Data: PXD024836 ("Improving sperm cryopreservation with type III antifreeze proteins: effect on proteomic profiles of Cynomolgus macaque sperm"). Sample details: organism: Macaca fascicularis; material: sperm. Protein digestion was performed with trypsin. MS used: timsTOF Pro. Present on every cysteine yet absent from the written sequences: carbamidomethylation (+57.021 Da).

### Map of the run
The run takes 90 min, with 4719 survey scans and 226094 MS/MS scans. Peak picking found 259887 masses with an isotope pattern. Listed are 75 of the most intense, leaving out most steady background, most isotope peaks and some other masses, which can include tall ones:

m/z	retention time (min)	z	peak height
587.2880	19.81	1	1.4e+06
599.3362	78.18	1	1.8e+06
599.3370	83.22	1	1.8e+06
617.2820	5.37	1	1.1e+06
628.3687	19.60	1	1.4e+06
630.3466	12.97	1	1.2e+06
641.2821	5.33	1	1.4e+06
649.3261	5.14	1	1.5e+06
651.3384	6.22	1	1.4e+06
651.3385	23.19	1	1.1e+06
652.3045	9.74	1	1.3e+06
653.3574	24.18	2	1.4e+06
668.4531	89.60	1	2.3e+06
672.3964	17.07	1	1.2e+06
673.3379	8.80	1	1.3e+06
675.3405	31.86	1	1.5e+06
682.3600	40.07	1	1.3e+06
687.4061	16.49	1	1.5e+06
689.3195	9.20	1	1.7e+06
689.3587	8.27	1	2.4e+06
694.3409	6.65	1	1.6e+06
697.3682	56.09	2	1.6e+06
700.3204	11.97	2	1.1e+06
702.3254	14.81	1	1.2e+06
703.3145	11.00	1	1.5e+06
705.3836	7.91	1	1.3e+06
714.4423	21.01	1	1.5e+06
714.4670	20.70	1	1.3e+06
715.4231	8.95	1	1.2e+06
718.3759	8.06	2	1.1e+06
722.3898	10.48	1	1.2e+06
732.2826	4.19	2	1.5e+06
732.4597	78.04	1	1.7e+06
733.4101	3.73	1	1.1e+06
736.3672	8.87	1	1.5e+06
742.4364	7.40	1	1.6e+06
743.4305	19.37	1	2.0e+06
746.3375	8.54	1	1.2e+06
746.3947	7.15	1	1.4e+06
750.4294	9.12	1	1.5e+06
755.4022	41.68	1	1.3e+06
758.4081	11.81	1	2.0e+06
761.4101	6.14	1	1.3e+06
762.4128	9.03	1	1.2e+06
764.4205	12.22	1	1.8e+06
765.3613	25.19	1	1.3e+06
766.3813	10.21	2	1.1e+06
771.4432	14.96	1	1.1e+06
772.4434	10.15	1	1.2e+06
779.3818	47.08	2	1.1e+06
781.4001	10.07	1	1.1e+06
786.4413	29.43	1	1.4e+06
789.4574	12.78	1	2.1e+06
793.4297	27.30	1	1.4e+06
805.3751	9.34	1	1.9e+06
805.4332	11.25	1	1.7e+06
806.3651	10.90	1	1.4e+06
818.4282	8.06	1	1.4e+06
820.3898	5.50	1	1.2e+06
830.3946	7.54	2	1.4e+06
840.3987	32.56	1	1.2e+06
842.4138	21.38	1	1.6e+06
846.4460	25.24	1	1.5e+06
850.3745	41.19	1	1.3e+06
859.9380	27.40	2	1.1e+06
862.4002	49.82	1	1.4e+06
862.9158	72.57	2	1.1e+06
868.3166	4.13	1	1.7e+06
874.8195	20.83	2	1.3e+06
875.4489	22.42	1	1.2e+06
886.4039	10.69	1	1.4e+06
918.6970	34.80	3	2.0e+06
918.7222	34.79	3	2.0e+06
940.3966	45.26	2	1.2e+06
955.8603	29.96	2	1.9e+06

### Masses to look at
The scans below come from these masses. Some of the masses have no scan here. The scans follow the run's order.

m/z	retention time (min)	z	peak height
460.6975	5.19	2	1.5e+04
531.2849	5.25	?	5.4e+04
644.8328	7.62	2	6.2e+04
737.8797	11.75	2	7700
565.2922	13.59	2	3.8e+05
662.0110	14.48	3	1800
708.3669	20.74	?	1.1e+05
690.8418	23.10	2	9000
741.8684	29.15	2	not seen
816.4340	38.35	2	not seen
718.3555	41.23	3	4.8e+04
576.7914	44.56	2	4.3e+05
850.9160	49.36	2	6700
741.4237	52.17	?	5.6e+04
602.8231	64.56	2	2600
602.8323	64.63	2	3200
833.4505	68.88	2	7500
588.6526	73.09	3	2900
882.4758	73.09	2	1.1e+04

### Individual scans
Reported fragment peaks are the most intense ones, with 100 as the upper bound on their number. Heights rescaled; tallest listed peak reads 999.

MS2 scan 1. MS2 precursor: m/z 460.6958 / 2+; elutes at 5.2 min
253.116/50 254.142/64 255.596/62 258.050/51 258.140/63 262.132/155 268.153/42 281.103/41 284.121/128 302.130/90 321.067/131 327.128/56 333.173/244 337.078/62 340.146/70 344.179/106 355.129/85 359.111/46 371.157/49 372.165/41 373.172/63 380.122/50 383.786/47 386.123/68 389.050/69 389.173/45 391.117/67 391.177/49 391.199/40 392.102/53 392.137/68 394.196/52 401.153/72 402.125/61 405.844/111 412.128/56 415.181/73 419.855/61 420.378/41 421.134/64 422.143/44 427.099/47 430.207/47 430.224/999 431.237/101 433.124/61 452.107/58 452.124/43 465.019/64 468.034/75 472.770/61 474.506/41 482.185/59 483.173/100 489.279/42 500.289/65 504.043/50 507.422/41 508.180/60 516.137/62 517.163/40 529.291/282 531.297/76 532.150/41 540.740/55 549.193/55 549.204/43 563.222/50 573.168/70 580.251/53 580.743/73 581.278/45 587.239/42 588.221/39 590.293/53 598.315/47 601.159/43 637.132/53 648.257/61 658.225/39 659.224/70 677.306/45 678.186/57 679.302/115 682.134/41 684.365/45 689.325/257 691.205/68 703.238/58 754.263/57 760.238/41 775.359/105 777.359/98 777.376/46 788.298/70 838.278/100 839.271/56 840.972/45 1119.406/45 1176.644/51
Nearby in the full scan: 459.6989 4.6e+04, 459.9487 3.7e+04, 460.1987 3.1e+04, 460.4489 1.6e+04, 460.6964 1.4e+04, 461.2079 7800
Annotated peaks: y4 (430.224), y5 (529.291), y6 (689.325), y3 (333.173), internal PAD (284.121), b3 (392.102), b5 (588.221)
Peptide call: ACCVPADK
Confidence in the match: 98%

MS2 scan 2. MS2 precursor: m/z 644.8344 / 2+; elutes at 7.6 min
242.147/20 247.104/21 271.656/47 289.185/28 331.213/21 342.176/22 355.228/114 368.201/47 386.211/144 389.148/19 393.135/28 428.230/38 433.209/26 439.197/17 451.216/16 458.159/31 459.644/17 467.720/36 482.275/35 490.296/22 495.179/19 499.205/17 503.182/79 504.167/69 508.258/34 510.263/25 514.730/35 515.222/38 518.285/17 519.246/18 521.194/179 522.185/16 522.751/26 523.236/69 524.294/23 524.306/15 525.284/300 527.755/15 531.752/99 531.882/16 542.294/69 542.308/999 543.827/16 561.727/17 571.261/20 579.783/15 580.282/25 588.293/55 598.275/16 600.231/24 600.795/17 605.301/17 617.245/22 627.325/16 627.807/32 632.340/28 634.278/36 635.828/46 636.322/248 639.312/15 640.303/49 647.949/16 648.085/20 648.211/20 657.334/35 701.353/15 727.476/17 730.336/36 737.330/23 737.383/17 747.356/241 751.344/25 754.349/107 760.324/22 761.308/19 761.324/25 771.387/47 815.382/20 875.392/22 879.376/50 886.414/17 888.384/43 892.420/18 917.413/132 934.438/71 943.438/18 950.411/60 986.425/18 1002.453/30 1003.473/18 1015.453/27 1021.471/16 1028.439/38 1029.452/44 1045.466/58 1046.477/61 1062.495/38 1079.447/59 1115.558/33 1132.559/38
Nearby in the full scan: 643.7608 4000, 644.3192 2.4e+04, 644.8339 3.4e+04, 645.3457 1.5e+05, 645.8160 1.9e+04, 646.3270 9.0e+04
Annotated peaks: y4 (542.308), y4-NH3 (525.284), precursor-NH3++ (636.322), b6 (747.356), internal QYND (521.194), y7-NH3 (917.413), b3 (355.228), y6-NH3 (754.349), y8++ (531.752), y7 (934.438), y8-NH3++ (523.236), y8-NH3 13C (1046.477), y8-NH3 (1045.466), y9++ (588.293), y5-NH3 (640.303), internal PNR (368.201), precursor-H2O++ (635.828), y3-NH3 (428.230), y8 (1062.495), b6-NH3 (730.336), y7++ (467.720), y5 (657.334), internal YND (393.135), b5 (632.340), y8-H2O++ (522.751), a4 (490.296), y2 (331.213), internal LQ (242.147), b4 (518.285), y9-NH3++ (579.783)
Peptide call: LLQYNDPNRR
Confidence in the match: 99%

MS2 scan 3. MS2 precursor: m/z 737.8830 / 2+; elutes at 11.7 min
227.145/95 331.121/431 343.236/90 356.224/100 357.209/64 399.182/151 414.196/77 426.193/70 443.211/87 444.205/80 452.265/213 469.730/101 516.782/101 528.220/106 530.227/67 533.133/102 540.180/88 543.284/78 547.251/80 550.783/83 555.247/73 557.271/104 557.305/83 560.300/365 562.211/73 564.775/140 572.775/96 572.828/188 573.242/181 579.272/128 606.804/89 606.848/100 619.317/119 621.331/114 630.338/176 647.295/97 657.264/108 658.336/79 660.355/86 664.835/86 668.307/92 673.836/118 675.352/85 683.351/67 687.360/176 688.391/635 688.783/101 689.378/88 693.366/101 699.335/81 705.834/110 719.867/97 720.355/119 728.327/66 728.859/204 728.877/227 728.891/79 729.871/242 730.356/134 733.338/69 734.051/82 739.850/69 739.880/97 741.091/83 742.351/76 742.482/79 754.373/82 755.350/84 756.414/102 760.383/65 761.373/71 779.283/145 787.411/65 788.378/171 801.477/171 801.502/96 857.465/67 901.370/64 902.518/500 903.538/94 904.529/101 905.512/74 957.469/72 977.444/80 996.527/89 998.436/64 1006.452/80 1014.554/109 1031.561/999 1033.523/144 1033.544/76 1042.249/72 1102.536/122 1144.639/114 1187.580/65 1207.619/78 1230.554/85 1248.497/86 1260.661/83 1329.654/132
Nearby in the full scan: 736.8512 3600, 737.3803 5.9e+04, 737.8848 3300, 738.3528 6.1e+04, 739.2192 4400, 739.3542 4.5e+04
Annotated peaks: y9 (1031.561), y6 (688.391), y8 (902.518), b3 (331.121), y5 (560.300), y10++ (572.828), b5 (573.242), y11++ (630.338), y12++ (687.360), y7 (801.477), y11-H2O++ (621.331), y10 (1144.639), y9-NH3 (1014.554), b6-NH3 (657.264), y3-H2O (356.224), b12++ (664.835), b4 (444.205), precursor-H2O++ (728.891), internal GEQV (414.196), b5-H2O (555.247), b4-H2O (426.193), y3-NH3 (357.209)
Peptide call: TNDIETLKGEQVK
Confidence in the match: 99%

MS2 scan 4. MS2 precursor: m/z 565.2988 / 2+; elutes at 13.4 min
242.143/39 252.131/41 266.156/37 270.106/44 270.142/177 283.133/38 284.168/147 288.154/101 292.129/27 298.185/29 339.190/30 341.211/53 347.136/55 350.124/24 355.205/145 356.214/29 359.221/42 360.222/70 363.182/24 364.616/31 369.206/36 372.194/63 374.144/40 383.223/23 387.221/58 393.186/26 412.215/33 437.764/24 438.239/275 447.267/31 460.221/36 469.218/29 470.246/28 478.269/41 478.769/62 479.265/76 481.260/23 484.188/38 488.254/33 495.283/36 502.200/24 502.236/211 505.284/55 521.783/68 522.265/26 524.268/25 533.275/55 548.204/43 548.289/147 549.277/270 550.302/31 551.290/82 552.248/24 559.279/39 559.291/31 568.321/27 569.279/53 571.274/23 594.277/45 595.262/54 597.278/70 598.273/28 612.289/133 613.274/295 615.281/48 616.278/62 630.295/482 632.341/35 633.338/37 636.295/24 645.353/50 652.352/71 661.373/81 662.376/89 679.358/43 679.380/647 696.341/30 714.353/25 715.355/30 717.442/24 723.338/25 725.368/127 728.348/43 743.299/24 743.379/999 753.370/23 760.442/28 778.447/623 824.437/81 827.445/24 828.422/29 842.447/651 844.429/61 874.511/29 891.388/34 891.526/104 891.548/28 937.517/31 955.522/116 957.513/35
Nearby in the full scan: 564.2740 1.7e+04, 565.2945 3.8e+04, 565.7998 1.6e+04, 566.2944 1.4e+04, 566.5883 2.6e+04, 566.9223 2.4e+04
Annotated peaks: y6 (743.379), y7 (842.447), y6-CH4SO (679.380), y7-CH4SO (778.447), y5 (630.295), y5-NH3 (613.274), y4-CH4SO (438.239), y4 (502.236), b3-H2O (270.142), y2 (284.168), y3 (355.205), y8 (955.522), y8-CH4SO (891.526), b3 (288.154), y9++ (521.783), y6++ (372.194), b4 (387.221), internal QM[Oxidation]A (347.136), internal VIQ (341.211), y8++ (478.269), y2-H2O (266.156), b4-H2O (369.206), internal IQM[Oxidation]A (460.221), b8-H2O (828.422)
Peptide call: SSLVIQM[Oxidation]AHK
Confidence in the match: 99%

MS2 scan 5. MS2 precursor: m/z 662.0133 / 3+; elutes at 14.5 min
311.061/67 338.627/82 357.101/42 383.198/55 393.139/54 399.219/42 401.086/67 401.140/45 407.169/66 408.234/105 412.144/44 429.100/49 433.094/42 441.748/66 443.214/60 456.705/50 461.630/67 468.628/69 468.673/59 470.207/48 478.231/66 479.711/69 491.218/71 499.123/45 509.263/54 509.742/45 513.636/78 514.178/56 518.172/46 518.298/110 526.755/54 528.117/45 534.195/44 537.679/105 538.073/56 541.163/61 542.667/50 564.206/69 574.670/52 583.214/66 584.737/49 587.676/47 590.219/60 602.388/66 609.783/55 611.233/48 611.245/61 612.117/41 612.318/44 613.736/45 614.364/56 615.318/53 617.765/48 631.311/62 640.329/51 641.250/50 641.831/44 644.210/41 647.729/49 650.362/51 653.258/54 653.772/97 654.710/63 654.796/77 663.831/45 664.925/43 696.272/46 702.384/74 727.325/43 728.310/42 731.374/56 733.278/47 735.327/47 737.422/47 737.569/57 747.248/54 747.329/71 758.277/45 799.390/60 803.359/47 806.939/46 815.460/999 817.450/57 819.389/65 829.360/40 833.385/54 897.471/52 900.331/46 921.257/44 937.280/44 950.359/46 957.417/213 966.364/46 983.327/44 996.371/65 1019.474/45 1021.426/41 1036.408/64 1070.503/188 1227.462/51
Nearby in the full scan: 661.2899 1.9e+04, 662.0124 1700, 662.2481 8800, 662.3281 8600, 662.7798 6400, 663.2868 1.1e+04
Annotated peaks: y7 (815.460), b10 (957.417), b11 (1070.503), y4 (518.298), y7++ (408.234), b7 (631.311), y5-NH3 (614.364), b11-H2O++ (526.755), b10-H2O++ (470.207), internal PSIT (399.219), b8-H2O (728.310)
Peptide call: GASGTKEDPNLVPSITNKR
Confidence in the match: 90%

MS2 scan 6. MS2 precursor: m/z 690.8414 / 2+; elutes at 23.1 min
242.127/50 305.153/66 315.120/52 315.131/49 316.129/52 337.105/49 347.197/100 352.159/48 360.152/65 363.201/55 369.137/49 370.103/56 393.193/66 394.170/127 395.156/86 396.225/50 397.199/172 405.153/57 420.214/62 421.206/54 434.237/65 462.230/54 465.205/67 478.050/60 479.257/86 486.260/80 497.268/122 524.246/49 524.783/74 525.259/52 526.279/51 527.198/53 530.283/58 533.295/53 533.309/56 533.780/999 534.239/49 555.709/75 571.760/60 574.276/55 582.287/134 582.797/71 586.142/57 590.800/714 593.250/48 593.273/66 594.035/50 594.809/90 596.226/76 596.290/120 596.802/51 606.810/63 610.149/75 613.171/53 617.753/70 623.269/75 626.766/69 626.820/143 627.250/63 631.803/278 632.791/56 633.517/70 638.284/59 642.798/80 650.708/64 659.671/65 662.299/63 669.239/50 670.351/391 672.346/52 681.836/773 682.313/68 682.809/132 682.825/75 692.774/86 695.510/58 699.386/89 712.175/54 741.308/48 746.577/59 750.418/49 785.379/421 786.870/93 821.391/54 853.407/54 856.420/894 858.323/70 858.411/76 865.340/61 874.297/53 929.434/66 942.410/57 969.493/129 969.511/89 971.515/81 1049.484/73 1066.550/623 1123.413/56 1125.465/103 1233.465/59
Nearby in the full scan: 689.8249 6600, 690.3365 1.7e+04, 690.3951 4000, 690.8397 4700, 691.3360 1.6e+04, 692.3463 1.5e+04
Annotated peaks: y10++ (533.780), y8 (856.420), precursor-H2O++ (681.836), y11++ (590.800), y10 (1066.550), y7 (785.379), y6 (670.351), y11-NH3++ (582.287), b4-H2O (394.170), a5 (497.268), b6 (596.290), y3 (347.197), y9 (969.511), b4-NH3 (395.156), y10-H2O++ (524.783), precursor-NH3++ (682.313), b9-H2O (929.434), y7++ (393.193), y4 (434.237), y5 (533.309), b5 (525.259), b3 (315.131), internal DHV (352.159)
Peptide call: EANPLADHVSATR
Confidence in the match: 99%

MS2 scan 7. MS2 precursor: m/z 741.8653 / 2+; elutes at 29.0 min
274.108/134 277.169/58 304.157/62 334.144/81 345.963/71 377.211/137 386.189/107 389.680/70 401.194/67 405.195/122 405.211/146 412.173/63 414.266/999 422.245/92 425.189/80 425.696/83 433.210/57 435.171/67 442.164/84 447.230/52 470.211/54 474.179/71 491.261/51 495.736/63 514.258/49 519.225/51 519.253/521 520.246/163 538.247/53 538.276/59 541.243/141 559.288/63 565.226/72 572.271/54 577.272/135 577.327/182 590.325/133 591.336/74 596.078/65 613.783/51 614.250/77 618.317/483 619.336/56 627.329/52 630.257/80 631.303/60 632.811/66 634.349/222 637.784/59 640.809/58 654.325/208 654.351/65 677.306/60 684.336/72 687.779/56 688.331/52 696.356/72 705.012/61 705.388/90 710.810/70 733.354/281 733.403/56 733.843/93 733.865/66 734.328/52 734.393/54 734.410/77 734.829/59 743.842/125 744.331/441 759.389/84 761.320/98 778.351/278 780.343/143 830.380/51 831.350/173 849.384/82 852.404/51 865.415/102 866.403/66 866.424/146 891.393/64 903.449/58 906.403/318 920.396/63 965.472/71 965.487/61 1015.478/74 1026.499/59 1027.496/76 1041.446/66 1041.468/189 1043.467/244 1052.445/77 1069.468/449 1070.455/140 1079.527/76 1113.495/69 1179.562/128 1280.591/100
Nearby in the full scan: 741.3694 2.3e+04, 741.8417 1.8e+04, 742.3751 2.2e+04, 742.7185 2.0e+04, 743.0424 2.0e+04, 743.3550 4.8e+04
Annotated peaks: none
Peptide call: none found

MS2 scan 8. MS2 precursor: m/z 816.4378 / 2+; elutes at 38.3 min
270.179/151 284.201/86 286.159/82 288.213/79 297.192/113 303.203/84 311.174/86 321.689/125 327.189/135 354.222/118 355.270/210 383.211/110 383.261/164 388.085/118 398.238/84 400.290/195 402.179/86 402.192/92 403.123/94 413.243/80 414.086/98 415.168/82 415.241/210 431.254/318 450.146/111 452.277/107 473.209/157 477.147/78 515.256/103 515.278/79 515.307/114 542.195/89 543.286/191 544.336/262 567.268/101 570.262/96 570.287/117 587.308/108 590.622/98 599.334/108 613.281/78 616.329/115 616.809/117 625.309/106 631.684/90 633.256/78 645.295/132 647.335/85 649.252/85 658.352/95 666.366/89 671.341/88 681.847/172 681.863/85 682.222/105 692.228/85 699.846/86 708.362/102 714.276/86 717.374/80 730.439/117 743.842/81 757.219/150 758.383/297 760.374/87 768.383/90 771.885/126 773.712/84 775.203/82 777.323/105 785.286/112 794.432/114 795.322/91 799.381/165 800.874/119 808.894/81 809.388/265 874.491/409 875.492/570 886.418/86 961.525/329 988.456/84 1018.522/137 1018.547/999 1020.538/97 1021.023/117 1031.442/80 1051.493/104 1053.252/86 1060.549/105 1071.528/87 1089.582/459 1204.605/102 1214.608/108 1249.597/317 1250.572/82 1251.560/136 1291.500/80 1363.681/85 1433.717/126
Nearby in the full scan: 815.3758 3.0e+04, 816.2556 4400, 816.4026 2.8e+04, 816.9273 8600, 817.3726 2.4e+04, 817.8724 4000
Annotated peaks: y11 (1018.547), y12 (1089.582), y9 (874.491), y10 (961.525), y4 (431.254), y13 (1249.597), b8 (758.383), y5 (544.336), a4 (355.270), b5 (543.286), b4 (383.261), b3 (270.179), y15 (1433.717), y13-NH3++ (616.809), y7 (730.439), y13++ (625.309), y15-H2O++ (708.362), b7 (671.341), internal LCAG (402.179), y14++ (681.863), y3 (303.203), internal VLQG (398.238), y15++ (717.374)
Peptide call: VVALCAGSGSSVLQGVK
Confidence in the match: 99%

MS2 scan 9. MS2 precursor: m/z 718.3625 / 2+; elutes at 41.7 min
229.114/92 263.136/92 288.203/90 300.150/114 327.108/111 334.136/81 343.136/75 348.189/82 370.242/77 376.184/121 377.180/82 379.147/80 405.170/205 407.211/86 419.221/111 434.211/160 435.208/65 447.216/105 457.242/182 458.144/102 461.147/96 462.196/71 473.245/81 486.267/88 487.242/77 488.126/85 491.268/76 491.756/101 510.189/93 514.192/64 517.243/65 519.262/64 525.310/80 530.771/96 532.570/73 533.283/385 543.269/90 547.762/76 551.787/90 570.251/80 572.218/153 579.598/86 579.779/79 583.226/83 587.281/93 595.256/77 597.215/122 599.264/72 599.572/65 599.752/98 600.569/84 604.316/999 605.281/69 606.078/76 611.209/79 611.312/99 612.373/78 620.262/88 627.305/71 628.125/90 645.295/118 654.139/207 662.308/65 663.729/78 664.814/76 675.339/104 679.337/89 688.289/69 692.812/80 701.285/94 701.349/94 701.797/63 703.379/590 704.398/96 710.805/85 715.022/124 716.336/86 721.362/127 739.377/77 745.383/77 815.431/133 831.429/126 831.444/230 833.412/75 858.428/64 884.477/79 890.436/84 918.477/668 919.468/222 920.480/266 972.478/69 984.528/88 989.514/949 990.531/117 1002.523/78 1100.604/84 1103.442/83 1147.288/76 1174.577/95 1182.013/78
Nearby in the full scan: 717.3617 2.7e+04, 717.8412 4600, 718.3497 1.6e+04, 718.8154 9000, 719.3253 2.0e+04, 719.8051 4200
Annotated peaks: y5 (604.316), y9 (989.514), y8 (918.477), y6 (703.379), y4 (533.283), y7 (831.444), y3 (434.211), b3 (376.184), b4 (447.216), y10++ (530.771), b6-H2O (587.281), b2 (229.114), b10-H2O (984.528), b7-NH3 (716.336), a3 (348.189), internal FAAS (377.180), internal DFA (334.136), b10 (1002.523), b6 (605.281), y9-NH3 (972.478)
Peptide call: LDFAASQVAVMQR
Confidence in the match: 99%

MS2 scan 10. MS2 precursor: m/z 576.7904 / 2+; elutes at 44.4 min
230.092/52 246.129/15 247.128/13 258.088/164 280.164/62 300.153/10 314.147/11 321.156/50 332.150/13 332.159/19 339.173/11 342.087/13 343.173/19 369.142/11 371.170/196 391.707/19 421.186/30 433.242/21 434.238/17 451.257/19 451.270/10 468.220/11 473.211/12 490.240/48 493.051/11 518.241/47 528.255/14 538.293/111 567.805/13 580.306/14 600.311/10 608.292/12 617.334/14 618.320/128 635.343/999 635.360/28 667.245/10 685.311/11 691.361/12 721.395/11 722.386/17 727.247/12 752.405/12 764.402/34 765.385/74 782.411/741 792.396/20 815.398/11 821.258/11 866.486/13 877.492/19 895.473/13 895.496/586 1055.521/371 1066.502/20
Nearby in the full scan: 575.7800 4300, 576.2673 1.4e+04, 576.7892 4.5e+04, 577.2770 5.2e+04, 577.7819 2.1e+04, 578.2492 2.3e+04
Annotated peaks: y5 (635.343), y6 (782.411), y7 (895.496), y8 (1055.521), b3 (371.170), b2 (258.088), y5-NH3 (618.320), y4 (538.293), y6-NH3 (765.385), a2 (230.092), y2-NH3 (321.156), a4 (490.240), b4 (518.241), y6-H2O (764.402), internal CIF (421.186), y6++ (391.707), y7-H2O (877.492), a3 (343.173), y3 (451.257), internal FPS (332.159), y3-NH3 (434.238), y5-H2O (617.334), b7 (815.398), internal FPS-H2O (314.147)
Peptide call: PCIFPSIYR
Confidence in the match: 99%

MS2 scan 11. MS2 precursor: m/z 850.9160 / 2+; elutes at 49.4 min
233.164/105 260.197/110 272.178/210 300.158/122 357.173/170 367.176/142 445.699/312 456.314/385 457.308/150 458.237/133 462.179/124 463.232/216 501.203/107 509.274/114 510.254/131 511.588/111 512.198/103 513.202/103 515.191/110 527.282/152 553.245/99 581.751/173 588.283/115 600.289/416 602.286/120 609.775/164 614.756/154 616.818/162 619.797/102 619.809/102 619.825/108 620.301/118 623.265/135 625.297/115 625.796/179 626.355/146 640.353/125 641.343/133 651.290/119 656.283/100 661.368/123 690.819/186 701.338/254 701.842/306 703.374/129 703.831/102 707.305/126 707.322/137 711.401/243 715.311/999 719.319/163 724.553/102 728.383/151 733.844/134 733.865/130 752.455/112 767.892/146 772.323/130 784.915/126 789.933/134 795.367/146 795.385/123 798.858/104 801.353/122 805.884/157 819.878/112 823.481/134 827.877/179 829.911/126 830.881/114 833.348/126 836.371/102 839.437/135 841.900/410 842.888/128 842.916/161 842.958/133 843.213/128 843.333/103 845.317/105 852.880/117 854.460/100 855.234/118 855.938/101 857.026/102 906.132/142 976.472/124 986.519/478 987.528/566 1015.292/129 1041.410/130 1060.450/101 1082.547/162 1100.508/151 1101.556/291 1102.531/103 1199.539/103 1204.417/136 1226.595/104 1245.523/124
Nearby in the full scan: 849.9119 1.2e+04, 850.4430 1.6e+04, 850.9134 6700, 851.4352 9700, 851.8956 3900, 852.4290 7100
Annotated peaks: b5 (715.311), y9 13C (987.528), y9 (986.519), b4 (600.289), precursor-H2O++ (841.900), y4 (456.314), y12++ 13C (701.842), y10 (1101.556), y12++ (701.338), b3 (463.232), a2 (272.178), b10++ (623.265), b10 (1245.523), y2 (260.197), internal YHDP (513.202), y11++ (619.809)
Peptide call: LWYHDPACTTPVLK
Confidence in the match: 80%

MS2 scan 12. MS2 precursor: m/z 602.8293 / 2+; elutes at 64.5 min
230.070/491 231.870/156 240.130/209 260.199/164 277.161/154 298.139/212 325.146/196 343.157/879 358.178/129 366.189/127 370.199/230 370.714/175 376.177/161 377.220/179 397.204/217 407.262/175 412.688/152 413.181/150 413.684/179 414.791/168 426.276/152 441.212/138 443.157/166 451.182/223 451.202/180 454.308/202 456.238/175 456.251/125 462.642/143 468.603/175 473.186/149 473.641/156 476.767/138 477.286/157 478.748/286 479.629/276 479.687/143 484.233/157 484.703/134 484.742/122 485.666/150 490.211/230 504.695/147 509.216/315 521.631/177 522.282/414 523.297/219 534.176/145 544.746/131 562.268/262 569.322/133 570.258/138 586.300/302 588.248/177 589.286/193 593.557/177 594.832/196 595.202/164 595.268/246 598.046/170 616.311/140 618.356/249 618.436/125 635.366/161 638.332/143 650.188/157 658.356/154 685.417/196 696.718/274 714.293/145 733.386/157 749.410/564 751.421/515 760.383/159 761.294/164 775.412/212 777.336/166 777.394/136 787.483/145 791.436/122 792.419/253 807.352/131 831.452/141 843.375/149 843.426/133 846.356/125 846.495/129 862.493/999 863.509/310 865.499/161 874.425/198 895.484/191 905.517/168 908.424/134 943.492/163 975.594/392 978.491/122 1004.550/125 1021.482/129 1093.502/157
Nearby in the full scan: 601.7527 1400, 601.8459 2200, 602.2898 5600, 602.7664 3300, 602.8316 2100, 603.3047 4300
Annotated peaks: y7 (862.493), b3 (343.157), y6 (749.410), y4 (522.282), y8 (975.594), y5-NH3 (618.356), b3-H2O (325.146), y3 (407.262), internal DLIN (456.238), y5 (635.366), b4 (456.251)
Peptide call: NDLINIDLFK
Confidence in the match: 50%
Other possibilities: NDLINIDIFK, 50%
The sequence fits with Ile and with Leu.

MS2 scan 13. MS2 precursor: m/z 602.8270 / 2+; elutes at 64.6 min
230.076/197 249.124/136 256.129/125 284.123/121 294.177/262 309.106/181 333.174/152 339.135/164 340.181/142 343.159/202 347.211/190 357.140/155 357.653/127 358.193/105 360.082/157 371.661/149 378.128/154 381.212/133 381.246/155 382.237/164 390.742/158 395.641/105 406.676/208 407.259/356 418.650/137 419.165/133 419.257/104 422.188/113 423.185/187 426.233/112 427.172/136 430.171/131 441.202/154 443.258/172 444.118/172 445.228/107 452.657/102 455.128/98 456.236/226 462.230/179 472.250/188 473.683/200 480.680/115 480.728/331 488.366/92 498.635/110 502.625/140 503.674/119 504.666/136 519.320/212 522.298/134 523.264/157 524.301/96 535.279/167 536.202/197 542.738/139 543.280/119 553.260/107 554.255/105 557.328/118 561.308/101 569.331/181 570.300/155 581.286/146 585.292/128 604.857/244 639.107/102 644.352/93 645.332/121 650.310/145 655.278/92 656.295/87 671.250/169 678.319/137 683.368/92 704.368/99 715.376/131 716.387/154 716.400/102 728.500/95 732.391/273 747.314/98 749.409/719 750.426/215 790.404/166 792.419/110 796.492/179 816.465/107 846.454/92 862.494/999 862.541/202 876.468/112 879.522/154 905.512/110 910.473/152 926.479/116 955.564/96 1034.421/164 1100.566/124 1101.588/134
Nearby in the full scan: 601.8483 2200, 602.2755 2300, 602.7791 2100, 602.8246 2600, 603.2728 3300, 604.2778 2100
Annotated peaks: y7 (862.494), y6 (749.409), y3 (407.259), y6-NH3 (732.391), y2 (294.177), b4 (456.236), b3 (343.159), b2 (230.076), y4 (522.298), b5-NH3 (553.260), b6 (683.368)
Peptide call: NDLINIDLFK
Confidence in the match: 50%
Other possibilities: NDLINIDIFK, 50%
The sequence fits with Ile and with Leu.

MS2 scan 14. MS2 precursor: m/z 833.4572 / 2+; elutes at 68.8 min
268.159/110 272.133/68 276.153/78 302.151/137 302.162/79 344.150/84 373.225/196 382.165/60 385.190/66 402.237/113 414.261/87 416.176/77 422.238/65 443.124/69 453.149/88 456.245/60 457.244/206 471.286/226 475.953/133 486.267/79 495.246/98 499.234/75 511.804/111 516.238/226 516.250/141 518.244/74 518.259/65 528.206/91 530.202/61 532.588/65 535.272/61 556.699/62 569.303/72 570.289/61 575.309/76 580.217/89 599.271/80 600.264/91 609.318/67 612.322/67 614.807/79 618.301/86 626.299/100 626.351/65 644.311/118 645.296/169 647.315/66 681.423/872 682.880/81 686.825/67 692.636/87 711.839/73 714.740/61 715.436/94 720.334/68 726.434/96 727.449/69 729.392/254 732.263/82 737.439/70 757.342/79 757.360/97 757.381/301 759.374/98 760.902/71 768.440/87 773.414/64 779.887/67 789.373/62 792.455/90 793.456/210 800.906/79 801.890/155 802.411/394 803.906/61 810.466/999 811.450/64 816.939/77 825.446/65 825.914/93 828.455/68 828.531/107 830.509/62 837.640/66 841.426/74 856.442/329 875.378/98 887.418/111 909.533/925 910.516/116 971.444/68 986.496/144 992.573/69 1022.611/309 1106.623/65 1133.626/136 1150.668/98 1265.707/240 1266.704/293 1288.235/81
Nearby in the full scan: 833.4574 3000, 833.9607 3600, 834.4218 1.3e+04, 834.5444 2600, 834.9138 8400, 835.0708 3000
Annotated peaks: y8 (810.466), y9 (909.533), y7 (681.423), b8 (856.442), y10 (1022.611), b7 (757.381), y12 13C (1266.704), a7 (729.392), y12 (1265.707), y5 (471.286), y8-NH3 (793.456), b5 (516.250), b3 (302.151), y11-NH3 (1133.626), b6 (644.311), y10++ (511.804), b6-H2O (626.299), y11 (1150.668), y8-H2O (792.455), y4 (414.261), y13++ (682.880), a8 (828.455), internal PLGPG (422.238), internal LVDQ (456.245)
Peptide call: MGLVDQLVEPLGPGLK
Confidence in the match: 99%

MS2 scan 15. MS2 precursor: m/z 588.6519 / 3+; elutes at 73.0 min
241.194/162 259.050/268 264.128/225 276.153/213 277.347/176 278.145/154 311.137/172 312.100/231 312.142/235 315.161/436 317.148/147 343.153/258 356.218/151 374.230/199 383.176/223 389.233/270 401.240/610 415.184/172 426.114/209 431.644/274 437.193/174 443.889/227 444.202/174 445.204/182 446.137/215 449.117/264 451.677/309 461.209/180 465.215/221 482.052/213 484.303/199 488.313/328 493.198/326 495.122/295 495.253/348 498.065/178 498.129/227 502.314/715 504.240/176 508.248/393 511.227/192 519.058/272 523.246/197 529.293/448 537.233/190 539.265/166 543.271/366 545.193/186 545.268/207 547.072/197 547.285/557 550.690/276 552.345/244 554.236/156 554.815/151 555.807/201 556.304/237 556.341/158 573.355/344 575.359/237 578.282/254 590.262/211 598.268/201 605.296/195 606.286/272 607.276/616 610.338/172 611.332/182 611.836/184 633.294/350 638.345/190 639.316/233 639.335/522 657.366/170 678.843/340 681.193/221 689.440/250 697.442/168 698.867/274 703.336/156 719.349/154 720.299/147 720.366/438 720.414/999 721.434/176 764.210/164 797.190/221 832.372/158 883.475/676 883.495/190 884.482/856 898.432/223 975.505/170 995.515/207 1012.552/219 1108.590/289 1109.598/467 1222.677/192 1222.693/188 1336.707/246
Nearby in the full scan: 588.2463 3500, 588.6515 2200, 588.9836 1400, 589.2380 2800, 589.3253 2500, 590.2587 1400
Annotated peaks: y6 (720.414), y4 (502.314), b6-NH3 (639.335), b5 (543.271), y5 (573.355), y9 (1108.590), y3 (389.233), y2 (276.153), y4-H2O (484.303), b6-H2O (638.345), y7 (883.495), y10++ 13C (611.836), y10++ (611.332), y5-NH3 (556.341), y9++ (554.815)
Peptide call: VTDINLPQYFAIIEK
Confidence in the match: 90%

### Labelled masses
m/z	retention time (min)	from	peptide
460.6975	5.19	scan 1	ACCVPADK
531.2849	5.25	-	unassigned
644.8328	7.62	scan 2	LLQYNDPNRR
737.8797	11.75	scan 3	TNDIETLKGEQVK
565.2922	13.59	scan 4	SSLVIQM[Oxidation]AHK
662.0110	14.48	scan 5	GASGTKEDPNLVPSITNKR
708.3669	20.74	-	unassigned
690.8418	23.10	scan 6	EANPLADHVSATR
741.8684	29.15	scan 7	unassigned
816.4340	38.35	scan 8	VVALCAGSGSSVLQGVK
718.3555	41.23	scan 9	LDFAASQVAVMQR
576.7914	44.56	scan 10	PCIFPSIYR
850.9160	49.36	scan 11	LWYHDPACTTPVLK (uncertain)
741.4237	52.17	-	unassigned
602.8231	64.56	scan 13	NDLINIDLFK (I or L uncertain)
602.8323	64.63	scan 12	NDLINIDLFK (I or L uncertain)
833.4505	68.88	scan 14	MGLVDQLVEPLGPGLK
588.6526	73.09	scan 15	VTDINLPQYFAIIEK
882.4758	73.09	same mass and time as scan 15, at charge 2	VTDINLPQYFAIIEK